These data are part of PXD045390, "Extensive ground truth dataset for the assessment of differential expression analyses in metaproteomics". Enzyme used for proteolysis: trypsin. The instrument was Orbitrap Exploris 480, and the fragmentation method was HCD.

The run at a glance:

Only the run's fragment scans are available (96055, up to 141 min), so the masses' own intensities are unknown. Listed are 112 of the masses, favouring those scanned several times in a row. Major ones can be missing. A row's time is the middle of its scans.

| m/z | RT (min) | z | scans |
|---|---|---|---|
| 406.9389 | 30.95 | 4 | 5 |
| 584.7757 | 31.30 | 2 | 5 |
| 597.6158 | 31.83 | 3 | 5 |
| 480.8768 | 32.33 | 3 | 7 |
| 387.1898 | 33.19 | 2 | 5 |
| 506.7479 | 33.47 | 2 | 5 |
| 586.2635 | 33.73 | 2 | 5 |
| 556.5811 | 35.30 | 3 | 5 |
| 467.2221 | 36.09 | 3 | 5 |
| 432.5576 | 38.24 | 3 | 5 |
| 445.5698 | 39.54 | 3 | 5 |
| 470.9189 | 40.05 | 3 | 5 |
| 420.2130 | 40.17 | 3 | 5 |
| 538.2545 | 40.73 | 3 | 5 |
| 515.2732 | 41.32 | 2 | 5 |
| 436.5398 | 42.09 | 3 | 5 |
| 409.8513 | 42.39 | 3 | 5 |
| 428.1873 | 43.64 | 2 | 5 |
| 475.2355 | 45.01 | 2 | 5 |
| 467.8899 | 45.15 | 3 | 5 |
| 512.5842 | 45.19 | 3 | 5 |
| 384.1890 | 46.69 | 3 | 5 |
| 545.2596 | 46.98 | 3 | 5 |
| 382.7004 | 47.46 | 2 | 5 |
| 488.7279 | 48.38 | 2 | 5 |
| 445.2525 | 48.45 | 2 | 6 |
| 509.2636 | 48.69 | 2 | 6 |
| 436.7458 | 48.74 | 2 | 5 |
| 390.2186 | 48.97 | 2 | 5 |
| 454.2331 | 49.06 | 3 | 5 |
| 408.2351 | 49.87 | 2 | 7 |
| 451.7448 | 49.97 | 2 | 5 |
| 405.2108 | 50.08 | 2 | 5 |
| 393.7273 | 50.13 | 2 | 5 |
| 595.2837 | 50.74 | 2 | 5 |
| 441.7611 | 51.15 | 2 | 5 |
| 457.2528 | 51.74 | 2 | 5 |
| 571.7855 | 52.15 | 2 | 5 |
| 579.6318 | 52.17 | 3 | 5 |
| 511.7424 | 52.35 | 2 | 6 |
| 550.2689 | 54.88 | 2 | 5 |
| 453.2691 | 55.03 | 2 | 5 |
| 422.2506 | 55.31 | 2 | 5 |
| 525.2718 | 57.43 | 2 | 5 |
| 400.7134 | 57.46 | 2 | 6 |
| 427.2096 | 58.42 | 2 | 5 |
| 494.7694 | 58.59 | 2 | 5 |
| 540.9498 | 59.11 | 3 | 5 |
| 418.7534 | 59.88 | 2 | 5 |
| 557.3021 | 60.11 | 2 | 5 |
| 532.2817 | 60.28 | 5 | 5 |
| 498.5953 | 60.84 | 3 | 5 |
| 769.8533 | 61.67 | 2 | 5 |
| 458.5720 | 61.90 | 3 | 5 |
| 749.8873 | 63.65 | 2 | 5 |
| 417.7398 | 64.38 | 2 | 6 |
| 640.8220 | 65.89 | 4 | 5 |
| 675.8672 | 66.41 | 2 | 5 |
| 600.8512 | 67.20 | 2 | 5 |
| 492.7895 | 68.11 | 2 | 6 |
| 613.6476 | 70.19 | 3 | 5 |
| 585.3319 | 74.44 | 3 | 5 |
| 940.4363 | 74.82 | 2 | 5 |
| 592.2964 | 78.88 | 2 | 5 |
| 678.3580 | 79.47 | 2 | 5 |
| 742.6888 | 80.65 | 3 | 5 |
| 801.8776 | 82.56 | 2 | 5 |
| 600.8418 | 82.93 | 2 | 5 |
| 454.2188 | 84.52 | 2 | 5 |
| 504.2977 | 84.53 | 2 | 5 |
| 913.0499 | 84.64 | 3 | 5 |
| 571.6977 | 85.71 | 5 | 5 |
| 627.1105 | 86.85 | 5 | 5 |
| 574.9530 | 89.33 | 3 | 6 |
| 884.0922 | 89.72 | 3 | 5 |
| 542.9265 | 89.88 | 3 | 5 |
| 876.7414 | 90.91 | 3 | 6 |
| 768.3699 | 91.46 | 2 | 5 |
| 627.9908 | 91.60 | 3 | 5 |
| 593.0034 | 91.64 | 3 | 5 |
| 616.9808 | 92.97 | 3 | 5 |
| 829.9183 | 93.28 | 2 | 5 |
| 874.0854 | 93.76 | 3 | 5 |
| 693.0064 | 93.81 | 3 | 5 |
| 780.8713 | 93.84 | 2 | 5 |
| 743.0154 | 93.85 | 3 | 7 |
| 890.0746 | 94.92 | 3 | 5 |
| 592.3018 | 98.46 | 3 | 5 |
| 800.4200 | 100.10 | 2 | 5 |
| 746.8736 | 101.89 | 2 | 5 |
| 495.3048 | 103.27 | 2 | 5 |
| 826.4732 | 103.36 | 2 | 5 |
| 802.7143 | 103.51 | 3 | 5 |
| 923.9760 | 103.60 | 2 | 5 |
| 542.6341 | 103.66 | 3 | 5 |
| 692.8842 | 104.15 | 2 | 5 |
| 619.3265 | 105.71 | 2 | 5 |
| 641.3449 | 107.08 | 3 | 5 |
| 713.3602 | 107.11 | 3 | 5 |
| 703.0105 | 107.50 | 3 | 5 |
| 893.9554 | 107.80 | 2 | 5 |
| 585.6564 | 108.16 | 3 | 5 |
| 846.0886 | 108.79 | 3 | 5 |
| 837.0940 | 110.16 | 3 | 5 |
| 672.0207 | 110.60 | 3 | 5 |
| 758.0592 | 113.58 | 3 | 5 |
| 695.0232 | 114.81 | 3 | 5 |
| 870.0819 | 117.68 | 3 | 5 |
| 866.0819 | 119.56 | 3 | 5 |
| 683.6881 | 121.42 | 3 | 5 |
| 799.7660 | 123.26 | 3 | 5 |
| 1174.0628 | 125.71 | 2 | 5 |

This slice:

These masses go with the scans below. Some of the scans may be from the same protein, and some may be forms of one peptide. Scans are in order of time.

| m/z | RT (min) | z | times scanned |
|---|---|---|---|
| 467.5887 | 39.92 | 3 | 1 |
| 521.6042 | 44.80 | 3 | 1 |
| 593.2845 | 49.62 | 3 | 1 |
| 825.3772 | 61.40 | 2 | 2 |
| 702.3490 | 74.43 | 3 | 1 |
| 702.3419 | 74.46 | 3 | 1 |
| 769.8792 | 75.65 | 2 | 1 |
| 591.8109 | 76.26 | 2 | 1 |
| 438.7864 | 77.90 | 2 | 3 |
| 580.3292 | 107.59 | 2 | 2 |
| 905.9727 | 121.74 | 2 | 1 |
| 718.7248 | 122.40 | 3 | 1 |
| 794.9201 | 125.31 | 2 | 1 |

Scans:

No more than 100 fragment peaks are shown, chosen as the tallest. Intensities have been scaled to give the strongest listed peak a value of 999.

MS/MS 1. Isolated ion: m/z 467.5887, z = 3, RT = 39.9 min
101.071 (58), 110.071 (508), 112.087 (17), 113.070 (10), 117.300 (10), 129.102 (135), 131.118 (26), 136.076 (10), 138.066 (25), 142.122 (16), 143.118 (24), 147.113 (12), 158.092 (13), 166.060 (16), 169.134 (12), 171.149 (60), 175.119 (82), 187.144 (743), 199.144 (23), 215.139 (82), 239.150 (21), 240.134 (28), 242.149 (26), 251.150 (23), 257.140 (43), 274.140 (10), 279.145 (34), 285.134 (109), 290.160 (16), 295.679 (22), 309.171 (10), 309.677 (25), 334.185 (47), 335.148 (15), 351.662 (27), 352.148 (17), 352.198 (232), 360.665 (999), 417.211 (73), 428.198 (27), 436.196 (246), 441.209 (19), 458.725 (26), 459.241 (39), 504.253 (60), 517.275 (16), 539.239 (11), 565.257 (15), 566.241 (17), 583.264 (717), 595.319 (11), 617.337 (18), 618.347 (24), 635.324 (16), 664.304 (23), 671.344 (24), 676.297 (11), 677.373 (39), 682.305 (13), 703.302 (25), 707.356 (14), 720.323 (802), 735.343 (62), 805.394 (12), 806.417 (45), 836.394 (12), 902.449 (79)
Peaks accounted for: -
Plausible peptides: no confident match

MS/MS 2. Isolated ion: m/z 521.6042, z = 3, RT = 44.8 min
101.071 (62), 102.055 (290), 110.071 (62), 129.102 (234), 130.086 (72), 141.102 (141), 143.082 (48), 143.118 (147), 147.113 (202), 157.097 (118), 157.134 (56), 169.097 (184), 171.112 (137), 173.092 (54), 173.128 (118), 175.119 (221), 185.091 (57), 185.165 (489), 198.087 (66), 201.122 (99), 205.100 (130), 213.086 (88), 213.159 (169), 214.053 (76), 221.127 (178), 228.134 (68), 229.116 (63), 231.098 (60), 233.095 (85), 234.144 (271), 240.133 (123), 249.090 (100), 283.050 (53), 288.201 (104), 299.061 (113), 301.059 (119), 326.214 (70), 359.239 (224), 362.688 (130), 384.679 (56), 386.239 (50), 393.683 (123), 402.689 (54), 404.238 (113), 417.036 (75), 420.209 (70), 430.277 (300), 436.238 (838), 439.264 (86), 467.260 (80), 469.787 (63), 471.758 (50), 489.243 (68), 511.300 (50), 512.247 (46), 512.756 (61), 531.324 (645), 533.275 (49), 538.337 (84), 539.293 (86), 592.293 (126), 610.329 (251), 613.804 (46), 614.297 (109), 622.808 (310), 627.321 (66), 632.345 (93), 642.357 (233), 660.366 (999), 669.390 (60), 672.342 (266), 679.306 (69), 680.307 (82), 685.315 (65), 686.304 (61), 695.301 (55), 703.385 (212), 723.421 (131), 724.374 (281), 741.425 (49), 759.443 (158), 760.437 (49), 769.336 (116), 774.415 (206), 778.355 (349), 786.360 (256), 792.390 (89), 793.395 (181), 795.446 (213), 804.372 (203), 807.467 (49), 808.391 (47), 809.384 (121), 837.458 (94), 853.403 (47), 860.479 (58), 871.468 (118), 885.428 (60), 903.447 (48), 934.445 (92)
Peaks accounted for: a1 (101.071); E immonium (102.055); y1 (175.119); b2-17 (240.133); y2 (288.201); y3 (359.239); b7-18(2+) (393.683); b7(2+) (402.689); y4 (430.277); y5 (531.324); y6-18 (642.357); y6 (660.366); b6-18 (685.315); b6-17 (686.304); y7-18 (741.425); b7-18 (786.360); b7 (804.372); y8 (860.479); b8-18 (885.428); b8 (903.447)
Plausible peptides:
- QKTESETVETAALR [0.99]
From: Type II toxin-antitoxin system ParD family antitoxin (pRL100012, Q1M8B4, Rhizobium johnstonii)
Likely interfering peptide: VAPAAVM[Oxidation]PAAK, 2+, precursor 521.29. Ions: y1 (147.113); b2 (171.112); y4 (386.239); y5 (533.275); y6 (632.345); y8 (774.415); y9 (871.468)

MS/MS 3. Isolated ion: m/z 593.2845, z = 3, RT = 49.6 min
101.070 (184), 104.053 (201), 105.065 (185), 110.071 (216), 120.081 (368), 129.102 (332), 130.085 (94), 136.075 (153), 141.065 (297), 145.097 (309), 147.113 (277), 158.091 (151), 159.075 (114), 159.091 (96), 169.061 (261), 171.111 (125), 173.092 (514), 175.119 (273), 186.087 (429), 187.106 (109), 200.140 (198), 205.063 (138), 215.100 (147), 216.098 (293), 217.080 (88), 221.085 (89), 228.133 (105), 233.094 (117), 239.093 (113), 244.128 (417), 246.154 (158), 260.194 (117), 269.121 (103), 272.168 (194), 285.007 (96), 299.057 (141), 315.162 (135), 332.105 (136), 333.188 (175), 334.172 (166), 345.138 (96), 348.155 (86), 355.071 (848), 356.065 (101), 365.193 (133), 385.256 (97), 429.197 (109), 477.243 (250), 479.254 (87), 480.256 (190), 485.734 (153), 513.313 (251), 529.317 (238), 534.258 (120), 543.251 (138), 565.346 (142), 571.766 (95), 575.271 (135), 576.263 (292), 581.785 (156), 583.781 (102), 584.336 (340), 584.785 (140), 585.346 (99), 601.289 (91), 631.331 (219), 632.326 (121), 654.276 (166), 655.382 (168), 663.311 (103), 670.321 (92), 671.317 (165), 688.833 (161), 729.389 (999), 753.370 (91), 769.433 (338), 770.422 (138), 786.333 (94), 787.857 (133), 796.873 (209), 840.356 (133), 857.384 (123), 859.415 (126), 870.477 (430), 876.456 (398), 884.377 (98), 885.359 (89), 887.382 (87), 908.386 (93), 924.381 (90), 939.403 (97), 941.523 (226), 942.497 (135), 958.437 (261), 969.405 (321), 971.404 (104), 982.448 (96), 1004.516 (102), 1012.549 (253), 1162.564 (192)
Peaks accounted for: Q immonium (101.070); F immonium (120.081); y1-18 (129.102); y1-17 (130.085); y1 (147.113); a2 (158.091); b2-17 (169.061); b2 (186.087); y6(2+) (365.193); y10(2+) (581.785); y11(2+) (631.331); y5 (632.326); y12(2+) (688.833); y6 (729.389); y13(2+) (753.370); y14(2+) (796.873); y7-17 (859.415); y7 (876.456); b9-18 (884.377); b9-17 (885.359); y8 (1004.516); y10 (1162.564)
Plausible peptides:
- ANSEDVGTQFPEEARK [0.99]
From: DUF1178 family protein (RL4287, Q1MBA8, Rhizobium johnstonii)

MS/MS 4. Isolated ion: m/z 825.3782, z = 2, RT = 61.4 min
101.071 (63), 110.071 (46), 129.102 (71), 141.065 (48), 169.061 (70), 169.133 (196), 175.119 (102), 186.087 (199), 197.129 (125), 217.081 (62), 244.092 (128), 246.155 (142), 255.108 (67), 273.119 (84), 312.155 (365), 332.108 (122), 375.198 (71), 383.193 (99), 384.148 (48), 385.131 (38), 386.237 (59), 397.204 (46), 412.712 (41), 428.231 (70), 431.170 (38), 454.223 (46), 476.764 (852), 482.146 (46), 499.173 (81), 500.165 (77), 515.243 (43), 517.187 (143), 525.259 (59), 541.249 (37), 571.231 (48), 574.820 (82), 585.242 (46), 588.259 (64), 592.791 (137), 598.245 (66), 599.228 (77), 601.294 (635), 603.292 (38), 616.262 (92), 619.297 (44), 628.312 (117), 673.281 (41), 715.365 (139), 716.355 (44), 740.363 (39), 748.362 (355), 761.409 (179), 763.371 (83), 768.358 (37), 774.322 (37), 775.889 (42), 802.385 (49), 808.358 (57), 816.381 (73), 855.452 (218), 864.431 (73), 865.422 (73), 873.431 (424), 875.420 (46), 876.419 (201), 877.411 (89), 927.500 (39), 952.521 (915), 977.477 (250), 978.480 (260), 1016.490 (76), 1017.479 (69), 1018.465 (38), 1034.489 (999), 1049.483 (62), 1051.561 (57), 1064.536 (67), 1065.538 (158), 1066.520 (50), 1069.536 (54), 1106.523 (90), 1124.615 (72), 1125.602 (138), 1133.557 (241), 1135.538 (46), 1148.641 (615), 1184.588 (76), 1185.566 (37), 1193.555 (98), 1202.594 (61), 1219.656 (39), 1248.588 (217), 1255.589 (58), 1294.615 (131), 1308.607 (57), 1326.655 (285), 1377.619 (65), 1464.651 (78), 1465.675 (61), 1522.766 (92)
Relative to scan 3, this peptide measures about 128.09 Da lighter. Recurring here: scan 3's b2. Moved by the same mass: scan 3's y6 to 601.294 (y5 here), y7 to 748.362 (y6 here), y8 to 876.419 (y7 here), y10 to 1034.489 (y9 here).
Peaks accounted for: Q immonium (101.071); b2-17 (169.061); y1 (175.119); b2 (186.087); y2 (246.155); b3-18 (255.108); b3 (273.119); internal-SED (332.108); y3 (375.198); b4-18 (384.148); b4-17 (385.131); b5-18 (499.173); b5-17 (500.165); b5 (517.187); a6 (588.259); b6-18 (598.245); b6-17 (599.228); y5 (601.294); b6 (616.262); b7 (673.281); y6 (748.362); b8 (774.322); y7 (876.419); y8 (977.477); y8 13C (978.480); y9 (1034.489); y10 (1133.557); y11 (1248.588); y12 (1377.619); y13 (1464.651)
Plausible peptides:
- ANSEDVGTQFPEEAR [0.99]
From: DUF1178 family protein (RL4287, Q1MBA8, Rhizobium johnstonii)

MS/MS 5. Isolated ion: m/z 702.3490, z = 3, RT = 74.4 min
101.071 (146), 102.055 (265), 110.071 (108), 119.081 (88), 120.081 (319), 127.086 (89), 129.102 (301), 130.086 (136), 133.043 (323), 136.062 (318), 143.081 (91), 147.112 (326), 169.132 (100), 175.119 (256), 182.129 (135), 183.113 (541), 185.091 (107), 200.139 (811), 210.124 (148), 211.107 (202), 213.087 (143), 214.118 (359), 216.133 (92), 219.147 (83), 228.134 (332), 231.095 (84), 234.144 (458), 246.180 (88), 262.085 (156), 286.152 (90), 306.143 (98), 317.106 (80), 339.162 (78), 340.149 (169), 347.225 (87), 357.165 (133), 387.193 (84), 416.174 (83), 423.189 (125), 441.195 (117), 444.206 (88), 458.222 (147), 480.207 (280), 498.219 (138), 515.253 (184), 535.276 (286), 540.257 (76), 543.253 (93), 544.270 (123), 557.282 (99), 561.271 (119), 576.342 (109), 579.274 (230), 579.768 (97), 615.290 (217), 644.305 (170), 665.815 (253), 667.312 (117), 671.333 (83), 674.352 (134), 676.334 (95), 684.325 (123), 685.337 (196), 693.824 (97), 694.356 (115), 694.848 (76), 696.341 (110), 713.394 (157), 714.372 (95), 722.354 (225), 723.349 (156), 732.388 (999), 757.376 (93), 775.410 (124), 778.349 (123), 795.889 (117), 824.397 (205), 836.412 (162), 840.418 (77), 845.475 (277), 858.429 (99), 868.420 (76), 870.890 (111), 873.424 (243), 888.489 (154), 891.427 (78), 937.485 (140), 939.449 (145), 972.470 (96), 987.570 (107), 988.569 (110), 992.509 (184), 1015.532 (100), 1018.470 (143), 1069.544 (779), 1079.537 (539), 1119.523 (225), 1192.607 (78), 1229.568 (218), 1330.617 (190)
Peaks accounted for: a1 (101.071); E immonium (102.055); H immonium (110.071); F immonium (120.081); y1-18 (129.102); y1-17 (130.086); C(cam) immonium (133.043); internal-AA (143.081); y1 (147.112); a2 (200.139); b2-18 (210.124); b2-17 (211.107); internal-ET-18 (213.087); y2-18 (216.133); b2 (228.134); internal-ET (231.095); y2 (234.144); internal-TC[Carbamidomethyl] (262.085); internal-TGF (306.143); b3-18 (339.162); b3-17 (340.149); y3 (347.225); b4-17 (441.195); b4 (458.222); b5-17 (498.219); y10(2+) (535.276); y6 (576.342); y11(2+) (615.290); b6-18 (644.305); y12(2+) (665.815); p-18(3+) (696.341); y7 (713.394); y13(2+) (722.354); b7-18 (757.376); y14(2+) (795.889); y15(2+) (824.397); b8-18 (858.429); b16-18(2+) (870.890); y8 (873.424); y17(2+) (939.449); b9-18 (1018.470); y10 (1069.544); y11 (1229.568); y12 (1330.617)
Plausible peptides:
- QVETGFLTC[Carbamidomethyl]PVC[Carbamidomethyl]HSAAISK [0.90]
From: DUF1178 family protein (RL4287, Q1MBA8, Rhizobium johnstonii)

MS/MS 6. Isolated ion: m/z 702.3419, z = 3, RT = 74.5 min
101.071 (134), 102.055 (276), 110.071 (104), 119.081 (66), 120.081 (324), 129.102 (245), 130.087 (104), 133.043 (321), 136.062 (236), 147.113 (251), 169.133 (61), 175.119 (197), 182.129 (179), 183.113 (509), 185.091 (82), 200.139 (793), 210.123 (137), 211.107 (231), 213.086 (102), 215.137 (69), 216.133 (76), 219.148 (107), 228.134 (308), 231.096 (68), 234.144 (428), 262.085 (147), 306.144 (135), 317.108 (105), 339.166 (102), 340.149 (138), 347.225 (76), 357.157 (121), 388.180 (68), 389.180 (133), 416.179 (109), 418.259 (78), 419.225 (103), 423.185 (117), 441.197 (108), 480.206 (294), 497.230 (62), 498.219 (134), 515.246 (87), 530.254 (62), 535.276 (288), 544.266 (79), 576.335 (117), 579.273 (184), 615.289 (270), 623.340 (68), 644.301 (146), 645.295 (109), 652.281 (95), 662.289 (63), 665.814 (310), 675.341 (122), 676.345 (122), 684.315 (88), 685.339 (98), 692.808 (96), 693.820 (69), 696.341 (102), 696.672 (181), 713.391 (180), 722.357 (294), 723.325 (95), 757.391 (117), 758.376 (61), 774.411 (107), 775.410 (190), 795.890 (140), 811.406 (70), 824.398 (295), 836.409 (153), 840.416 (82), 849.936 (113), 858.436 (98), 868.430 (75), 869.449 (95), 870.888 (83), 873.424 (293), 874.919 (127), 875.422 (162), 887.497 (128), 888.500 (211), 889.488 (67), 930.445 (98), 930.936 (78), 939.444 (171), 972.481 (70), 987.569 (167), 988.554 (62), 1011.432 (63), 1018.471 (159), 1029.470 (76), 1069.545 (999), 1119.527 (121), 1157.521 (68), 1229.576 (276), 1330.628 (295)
The same precursor as scan 5 and at about the same time. Shared peaks include scan 5's y11, y11(2+), y12, y12(2+), y13(2+), y14(2+), y15(2+) and y17(2+).
Peaks accounted for: a1 (101.071); E immonium (102.055); H immonium (110.071); F immonium (120.081); y1-18 (129.102); y1-17 (130.087); C(cam) immonium (133.043); y1 (147.113); a2 (200.139); b2-18 (210.123); b2-17 (211.107); internal-ET-18 (213.086); internal-LT (215.137); y2-18 (216.133); b2 (228.134); internal-ET (231.096); y2 (234.144); internal-TC[Carbamidomethyl] (262.085); internal-TGF (306.144); b3-18 (339.166); b3-17 (340.149); y3 (347.225); internal-C[Carbamidomethyl]PV (357.157); y4 (418.259); internal-TGFL (419.225); b4-17 (441.197); b5-18 (497.230); b5-17 (498.219); b5 (515.246); y10(2+) (535.276); y6 (576.335); y11(2+) (615.289); b6-18 (644.301); b6-17 (645.295); internal-PVC[Carbamidomethyl]HSA (652.281); y12(2+) (665.814); p-18(3+) (696.341); p-17(3+) (696.672); y7 (713.391); y13(2+) (722.357); b7-18 (757.391); b7-17 (758.376); y14(2+) (795.890); y15(2+) (824.398); b8-18 (858.436); b16-18(2+) (870.888); y8 (873.424); y16(2+) (874.919); y16(2+) 13C (875.422); y17-18(2+) (930.445); y17-17(2+) (930.936); y17(2+) (939.444); y9 (972.481); b9-18 (1018.471); y10 (1069.545); y11 (1229.576); y12 (1330.628)
Plausible peptides:
- QVETGFLTC[Carbamidomethyl]PVC[Carbamidomethyl]HSAAISK [0.99]
From: DUF1178 family protein (RL4287, Q1MBA8, Rhizobium johnstonii)
Likely interfering peptide: SGGDVVLVTANDVR, 2+, precursor 701.37. Ions: y1 (175.119); b4 (317.108); b5 (416.179); y6 (675.341); y7 (774.411); y8 (887.497)

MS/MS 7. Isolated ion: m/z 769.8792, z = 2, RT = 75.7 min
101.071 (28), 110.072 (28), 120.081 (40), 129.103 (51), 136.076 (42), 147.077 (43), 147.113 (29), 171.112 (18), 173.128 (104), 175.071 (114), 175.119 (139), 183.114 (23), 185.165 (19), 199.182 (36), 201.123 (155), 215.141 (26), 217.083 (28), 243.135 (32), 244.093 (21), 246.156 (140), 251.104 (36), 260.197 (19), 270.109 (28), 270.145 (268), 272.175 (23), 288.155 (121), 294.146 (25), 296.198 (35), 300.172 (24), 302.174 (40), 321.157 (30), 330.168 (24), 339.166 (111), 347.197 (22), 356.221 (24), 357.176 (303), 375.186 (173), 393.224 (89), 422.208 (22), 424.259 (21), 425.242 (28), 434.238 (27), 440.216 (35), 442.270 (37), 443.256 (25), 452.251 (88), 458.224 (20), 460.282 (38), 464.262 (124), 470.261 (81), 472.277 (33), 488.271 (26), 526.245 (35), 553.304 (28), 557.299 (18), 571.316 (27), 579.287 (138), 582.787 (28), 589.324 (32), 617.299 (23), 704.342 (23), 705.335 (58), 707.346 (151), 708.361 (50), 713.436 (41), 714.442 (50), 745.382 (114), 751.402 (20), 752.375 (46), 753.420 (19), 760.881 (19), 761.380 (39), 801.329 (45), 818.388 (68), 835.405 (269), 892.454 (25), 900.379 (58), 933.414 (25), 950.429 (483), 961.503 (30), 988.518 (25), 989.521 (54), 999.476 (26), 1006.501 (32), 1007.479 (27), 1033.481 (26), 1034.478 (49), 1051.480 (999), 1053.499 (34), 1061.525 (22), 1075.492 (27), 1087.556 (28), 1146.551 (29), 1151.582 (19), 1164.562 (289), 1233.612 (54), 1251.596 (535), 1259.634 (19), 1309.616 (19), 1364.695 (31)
Peaks accounted for: Q immonium (101.071); F immonium (120.081); a2 (147.077); internal-SI-28 (173.128); b2 (175.071); y1 (175.119); internal-SI-18 (183.114); internal-SI (201.123); internal-LT (215.141); internal-TD (217.083); internal-DQ (244.093); y2 (246.156); b3-18 (270.145); b3 (288.155); internal-LTD (330.168); b4-18 (357.176); b4 (375.186); y3 (393.224); internal-LTDQ (458.224); y4 (464.262); b5-18 (470.261); b5 (488.271); y9(2+) (526.245); y5 (579.287); y10(2+) (582.787); b6 (589.324); y11-18(2+) (617.299); b7 (704.342); y6 (707.346); y7 (835.405); y8 (950.429); y9 (1051.480); b10 (1075.492); y10-18 (1146.551); y10 (1164.562); y11 (1251.596)
Plausible peptides:
- SSISLTDQQDAFAR [0.99]
From: Type II toxin-antitoxin system ParD family antitoxin (pRL100012, Q1M8B4, Rhizobium johnstonii)

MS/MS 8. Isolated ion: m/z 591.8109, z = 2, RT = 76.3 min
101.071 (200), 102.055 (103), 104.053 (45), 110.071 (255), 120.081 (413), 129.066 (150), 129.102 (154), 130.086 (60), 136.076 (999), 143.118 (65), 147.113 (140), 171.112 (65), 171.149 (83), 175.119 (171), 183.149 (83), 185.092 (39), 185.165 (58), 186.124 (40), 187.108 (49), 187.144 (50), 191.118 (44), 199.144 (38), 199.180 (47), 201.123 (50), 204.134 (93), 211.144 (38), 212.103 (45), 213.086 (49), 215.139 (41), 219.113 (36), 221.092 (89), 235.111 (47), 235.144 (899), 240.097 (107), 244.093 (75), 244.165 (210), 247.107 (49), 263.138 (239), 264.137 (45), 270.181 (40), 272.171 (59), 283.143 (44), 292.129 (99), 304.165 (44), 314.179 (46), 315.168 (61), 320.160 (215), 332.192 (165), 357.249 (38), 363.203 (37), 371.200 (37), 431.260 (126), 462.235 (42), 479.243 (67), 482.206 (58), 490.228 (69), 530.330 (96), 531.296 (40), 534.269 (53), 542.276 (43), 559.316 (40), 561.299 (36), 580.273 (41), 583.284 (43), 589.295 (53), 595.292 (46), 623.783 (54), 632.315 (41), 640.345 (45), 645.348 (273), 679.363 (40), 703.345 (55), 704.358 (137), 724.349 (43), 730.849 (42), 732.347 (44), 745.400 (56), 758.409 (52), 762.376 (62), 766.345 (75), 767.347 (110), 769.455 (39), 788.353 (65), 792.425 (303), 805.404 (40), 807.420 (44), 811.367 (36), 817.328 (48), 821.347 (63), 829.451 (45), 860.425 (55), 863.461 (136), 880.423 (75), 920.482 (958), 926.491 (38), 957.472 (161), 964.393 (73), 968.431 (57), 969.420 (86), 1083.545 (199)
Peaks accounted for: -
Plausible peptides: none found

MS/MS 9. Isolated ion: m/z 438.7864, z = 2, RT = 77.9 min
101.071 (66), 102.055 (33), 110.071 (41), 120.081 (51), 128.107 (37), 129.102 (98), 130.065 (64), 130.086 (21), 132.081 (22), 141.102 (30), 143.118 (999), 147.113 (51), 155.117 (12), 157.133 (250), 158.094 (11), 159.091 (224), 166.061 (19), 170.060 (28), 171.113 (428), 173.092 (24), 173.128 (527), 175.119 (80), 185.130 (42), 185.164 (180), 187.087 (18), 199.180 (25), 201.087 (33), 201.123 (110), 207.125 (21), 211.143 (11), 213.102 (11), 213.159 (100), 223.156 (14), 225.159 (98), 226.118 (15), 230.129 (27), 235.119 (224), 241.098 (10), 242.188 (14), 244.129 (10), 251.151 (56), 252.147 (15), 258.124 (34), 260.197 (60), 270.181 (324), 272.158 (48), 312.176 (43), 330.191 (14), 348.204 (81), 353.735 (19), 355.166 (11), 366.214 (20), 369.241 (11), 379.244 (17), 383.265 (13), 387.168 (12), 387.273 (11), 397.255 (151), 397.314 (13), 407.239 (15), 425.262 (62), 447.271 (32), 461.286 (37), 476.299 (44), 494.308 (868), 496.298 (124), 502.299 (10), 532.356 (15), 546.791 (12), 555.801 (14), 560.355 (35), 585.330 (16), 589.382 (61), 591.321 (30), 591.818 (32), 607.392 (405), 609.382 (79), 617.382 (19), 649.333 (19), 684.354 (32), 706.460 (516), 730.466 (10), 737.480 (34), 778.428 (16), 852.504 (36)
Peaks accounted for: -
Plausible peptides: unidentified
Seems to contain ions of: TVAIWAEEDKLALHR, 4+, precursor 438.74. Ions: y1 (175.119); b2 (201.123); b3 (272.158); y2 (312.176); y3 (425.262); y4 (496.298); y5 (609.382); y6 (737.480); y7 (852.504)

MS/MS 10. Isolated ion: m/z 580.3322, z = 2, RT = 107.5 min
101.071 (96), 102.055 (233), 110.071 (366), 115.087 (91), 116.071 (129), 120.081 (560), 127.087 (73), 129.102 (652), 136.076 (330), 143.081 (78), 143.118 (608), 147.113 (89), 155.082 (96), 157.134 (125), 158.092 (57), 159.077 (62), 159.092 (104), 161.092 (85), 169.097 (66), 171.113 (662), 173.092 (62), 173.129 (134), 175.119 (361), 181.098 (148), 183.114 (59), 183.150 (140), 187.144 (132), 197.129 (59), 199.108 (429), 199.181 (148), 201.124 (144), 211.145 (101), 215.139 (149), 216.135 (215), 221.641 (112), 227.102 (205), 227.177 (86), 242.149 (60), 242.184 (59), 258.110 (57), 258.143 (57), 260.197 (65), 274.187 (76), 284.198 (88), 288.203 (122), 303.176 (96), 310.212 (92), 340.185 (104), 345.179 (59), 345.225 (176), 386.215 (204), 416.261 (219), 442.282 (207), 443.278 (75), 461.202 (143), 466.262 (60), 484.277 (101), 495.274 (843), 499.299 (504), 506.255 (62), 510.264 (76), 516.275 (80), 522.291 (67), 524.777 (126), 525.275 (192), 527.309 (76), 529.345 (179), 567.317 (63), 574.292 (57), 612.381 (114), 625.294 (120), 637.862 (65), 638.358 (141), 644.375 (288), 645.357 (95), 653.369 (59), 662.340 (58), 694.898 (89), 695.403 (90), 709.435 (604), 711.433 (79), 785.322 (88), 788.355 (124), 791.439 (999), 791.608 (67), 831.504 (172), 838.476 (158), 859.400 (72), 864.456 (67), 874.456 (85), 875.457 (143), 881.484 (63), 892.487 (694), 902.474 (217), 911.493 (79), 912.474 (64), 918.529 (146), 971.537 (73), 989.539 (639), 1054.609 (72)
Peaks accounted for: Q immonium (101.071); F immonium (120.081); a2 (143.118); y1-17 (158.092); b2 (171.113); y1 (175.119); y2 (303.176); y3 (416.261); internal-PTFD (461.202); y8(2+) (495.274); y4 (529.345); y5 (644.375); y6 (791.439); y7-17 (875.457); y7 (892.487); y8-18 (971.537); y8 (989.539)
Plausible peptides:
- GLPTFDLLQR [0.90]
From: Transcriptional regulator (RL0011, Q1MNE6, Rhizobium johnstonii)
Likely interfering peptide: LTLKNPDEHIILPEIISKEPLGPAVR, 5+, precursor 579.34. Ions: b2 (215.139); y2 (274.187); y3 (345.225); y5 (499.299); y6 (612.381); y7 (709.435); y8 (838.476)

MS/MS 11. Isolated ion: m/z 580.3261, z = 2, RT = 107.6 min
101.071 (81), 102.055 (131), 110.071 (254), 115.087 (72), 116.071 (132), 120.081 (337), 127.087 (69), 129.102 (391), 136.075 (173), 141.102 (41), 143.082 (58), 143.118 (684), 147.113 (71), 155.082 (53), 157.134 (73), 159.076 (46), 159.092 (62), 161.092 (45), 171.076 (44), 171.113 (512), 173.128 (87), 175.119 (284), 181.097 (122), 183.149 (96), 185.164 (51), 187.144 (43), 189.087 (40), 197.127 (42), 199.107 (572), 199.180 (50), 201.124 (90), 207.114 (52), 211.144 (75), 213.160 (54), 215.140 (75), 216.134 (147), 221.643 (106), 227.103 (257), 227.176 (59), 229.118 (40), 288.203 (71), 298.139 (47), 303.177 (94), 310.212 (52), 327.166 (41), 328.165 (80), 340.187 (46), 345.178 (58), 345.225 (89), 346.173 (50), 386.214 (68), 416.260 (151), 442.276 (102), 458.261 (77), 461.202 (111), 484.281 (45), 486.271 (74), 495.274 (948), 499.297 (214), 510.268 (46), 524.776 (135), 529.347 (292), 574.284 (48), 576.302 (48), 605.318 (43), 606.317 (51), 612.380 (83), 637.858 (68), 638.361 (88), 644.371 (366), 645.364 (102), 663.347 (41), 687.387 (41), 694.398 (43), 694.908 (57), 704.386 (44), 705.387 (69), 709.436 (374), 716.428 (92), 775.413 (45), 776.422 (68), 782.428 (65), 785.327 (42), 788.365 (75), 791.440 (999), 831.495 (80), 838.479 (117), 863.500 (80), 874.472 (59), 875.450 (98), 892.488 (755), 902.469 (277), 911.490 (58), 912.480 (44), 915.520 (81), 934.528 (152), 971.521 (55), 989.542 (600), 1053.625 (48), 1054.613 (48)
Same precursor as scan 10 and at about the same time. Recurring here: that scan's y2, y3, y4, y5, y6, y7, y8 and y8(2+).
Peaks accounted for: Q immonium (101.071); F immonium (120.081); a2 (143.118); b2 (171.113); y1 (175.119); internal-PT-18 (181.097); internal-LP-28 (183.149); internal-PT (199.107); internal-LL-28 (199.180); internal-DL-28 (201.124); internal-LP (211.144); internal-LL (227.176); internal-DL (229.118); y2 (303.177); internal-PTF-18 (328.165); internal-PTF (346.173); y3 (416.260); internal-PTFD (461.202); y8-18(2+) (486.271); y8(2+) (495.274); y4 (529.347); internal-PTFDL (574.284); y5 (644.371); y6 (791.440); y7-18 (874.472); y7 (892.488); y8-18 (971.521); y8 (989.542)
Plausible peptides:
- GLPTFDLLQR [0.99]
From: Transcriptional regulator (RL0011, Q1MNE6, Rhizobium johnstonii)
Likely interfering peptide: LTLKNPDEHIILPEIISKEPLGPAVR, 5+, precursor 579.34. Ions: b2 (215.140); y3 (345.225); y4 (442.276); y5 (499.297); y6 (612.380); y7 (709.436); y8 (838.479)

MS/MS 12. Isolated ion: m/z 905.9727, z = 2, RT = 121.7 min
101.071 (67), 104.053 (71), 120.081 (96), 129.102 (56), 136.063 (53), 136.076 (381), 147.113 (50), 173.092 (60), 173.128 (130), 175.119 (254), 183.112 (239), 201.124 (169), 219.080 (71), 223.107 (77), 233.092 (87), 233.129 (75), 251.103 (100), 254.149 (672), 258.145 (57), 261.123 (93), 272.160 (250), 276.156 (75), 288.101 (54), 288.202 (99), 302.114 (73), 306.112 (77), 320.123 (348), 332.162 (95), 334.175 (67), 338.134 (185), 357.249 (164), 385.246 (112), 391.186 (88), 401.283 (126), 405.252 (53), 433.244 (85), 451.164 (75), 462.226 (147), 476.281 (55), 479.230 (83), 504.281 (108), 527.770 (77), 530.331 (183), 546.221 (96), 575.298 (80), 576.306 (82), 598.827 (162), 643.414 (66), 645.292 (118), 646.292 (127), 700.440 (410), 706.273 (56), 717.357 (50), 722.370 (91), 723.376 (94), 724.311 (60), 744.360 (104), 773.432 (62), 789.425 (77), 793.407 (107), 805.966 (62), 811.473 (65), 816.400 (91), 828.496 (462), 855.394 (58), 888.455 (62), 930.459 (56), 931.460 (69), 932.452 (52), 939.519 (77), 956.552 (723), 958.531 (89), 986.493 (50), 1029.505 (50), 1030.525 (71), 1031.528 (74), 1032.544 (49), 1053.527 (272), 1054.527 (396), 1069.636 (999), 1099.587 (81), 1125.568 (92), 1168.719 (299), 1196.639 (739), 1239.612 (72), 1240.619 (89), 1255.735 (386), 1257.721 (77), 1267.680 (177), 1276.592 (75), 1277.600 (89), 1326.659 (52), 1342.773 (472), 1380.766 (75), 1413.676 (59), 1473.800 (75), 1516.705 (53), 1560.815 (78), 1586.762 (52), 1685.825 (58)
Peaks accounted for: Q immonium (101.071); M immonium (104.053); Y immonium (136.076); y1 (175.119); internal-SM (219.080); a2 (223.107); b2-18 (233.092); b2 (251.103); internal-SSM-18 (288.101); y2 (288.202); internal-SSM (306.112); b3-18 (320.123); b3 (338.134); y3 (401.283); b4-18 (451.164); y4 (530.331); y5 (643.414); y6 (700.440); y7-17 (811.473); y7 (828.496); b8 (855.394); y8-17 (939.519); y8 (956.552); y9 (1069.636); y10 (1168.719); y11 (1255.735); y12 (1342.773); y13 (1473.800)
Plausible peptides:
- YSSMSSVLQQGLELLR [0.99]
From: Type II toxin-antitoxin system ParD family antitoxin (pRL100012, Q1M8B4, Rhizobium johnstonii)
Likely interfering peptide: VTALPDGFEVVATSSNAPYAFIADEK, 3+, precursor 904.79. Ions: y1 (147.113); b2 (201.124); b3 (272.160); y2 (276.156); b4 (385.246); y3 (391.186); y6 (722.370); y7 (793.407); b9 (930.459); y9 (1053.527)

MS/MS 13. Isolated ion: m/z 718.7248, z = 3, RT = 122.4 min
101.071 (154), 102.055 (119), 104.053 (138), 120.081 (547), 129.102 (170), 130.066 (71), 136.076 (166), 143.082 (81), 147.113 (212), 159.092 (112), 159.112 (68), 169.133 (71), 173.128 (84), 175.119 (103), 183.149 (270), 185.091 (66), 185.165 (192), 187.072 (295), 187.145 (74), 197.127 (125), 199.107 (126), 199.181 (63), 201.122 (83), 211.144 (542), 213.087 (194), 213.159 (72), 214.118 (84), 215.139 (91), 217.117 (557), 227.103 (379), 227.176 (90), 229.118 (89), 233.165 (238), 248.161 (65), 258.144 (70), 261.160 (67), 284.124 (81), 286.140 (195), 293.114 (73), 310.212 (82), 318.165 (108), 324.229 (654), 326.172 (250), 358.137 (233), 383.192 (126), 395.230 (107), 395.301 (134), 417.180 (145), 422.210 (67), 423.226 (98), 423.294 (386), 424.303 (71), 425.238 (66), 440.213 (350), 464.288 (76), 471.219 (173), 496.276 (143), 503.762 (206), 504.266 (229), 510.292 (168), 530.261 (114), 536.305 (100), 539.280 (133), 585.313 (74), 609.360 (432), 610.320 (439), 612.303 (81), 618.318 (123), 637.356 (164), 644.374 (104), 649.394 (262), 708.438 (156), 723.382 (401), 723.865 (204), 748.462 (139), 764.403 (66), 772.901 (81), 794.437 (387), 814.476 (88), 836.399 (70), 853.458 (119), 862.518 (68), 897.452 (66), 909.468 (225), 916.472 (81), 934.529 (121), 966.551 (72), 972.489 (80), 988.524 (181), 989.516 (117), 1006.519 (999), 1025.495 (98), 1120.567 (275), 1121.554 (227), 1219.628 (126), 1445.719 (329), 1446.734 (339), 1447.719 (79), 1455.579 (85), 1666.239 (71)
Peaks accounted for: -
Plausible peptides: unknown

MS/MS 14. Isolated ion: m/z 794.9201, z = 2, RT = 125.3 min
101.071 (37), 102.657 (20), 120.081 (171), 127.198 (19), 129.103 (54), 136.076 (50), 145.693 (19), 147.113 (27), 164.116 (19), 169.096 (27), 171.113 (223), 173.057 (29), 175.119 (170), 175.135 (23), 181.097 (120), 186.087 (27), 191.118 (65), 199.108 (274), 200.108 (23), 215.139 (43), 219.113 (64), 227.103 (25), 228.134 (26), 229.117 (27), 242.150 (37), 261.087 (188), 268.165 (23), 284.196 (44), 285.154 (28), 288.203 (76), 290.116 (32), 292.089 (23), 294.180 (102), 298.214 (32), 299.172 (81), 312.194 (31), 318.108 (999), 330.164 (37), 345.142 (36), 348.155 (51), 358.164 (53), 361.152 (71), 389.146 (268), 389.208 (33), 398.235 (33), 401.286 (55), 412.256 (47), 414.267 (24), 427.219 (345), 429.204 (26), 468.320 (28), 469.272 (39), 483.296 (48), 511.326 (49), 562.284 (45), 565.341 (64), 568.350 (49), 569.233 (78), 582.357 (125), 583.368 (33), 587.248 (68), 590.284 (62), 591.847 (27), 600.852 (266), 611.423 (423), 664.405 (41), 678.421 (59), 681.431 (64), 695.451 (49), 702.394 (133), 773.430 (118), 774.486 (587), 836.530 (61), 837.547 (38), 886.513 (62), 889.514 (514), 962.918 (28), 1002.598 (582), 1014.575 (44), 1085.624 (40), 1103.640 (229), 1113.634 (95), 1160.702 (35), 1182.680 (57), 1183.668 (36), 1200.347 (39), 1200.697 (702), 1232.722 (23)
Peaks accounted for: -
Plausible peptides: no confident match

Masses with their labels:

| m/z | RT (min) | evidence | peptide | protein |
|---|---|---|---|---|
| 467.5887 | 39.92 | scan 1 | unassigned | - |
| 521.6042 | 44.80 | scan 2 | QKTESETVETAALR | Type II toxin-antitoxin system ParD family antitoxin (Q1M8B4) |
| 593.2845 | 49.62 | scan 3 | ANSEDVGTQFPEEARK | DUF1178 family protein (Q1MBA8) |
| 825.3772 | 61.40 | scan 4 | ANSEDVGTQFPEEAR | DUF1178 family protein (Q1MBA8) |
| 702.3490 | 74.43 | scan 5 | QVETGFLTC[Carbamidomethyl]PVC[Carbamidomethyl]HSAAISK | DUF1178 family protein (Q1MBA8) |
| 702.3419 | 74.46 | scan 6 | QVETGFLTC[Carbamidomethyl]PVC[Carbamidomethyl]HSAAISK | DUF1178 family protein (Q1MBA8) |
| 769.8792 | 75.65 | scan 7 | SSISLTDQQDAFAR | Type II toxin-antitoxin system ParD family antitoxin (Q1M8B4) |
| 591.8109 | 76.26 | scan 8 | unassigned | - |
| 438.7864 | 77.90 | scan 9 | unassigned | - |
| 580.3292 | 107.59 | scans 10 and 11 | GLPTFDLLQR | Transcriptional regulator (Q1MNE6) |
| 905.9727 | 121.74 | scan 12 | YSSMSSVLQQGLELLR | Type II toxin-antitoxin system ParD family antitoxin (Q1M8B4) |
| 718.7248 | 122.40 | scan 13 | unassigned | - |
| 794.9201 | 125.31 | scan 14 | unassigned | - |

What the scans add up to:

- Scans 2, 7 and 12: 3 peptides of Type II toxin-antitoxin system ParD family antitoxin (pRL100012, Q1M8B4, Rhizobium johnstonii). These scans cover residues 5-18 and 26-55 of its 91 residues.
- Scans 3, 4, 5 and 6: 3 peptides of DUF1178 family protein (RL4287, Q1MBA8, Rhizobium johnstonii). These scans cover residues 27-45 and 86-101 of its 142 residues.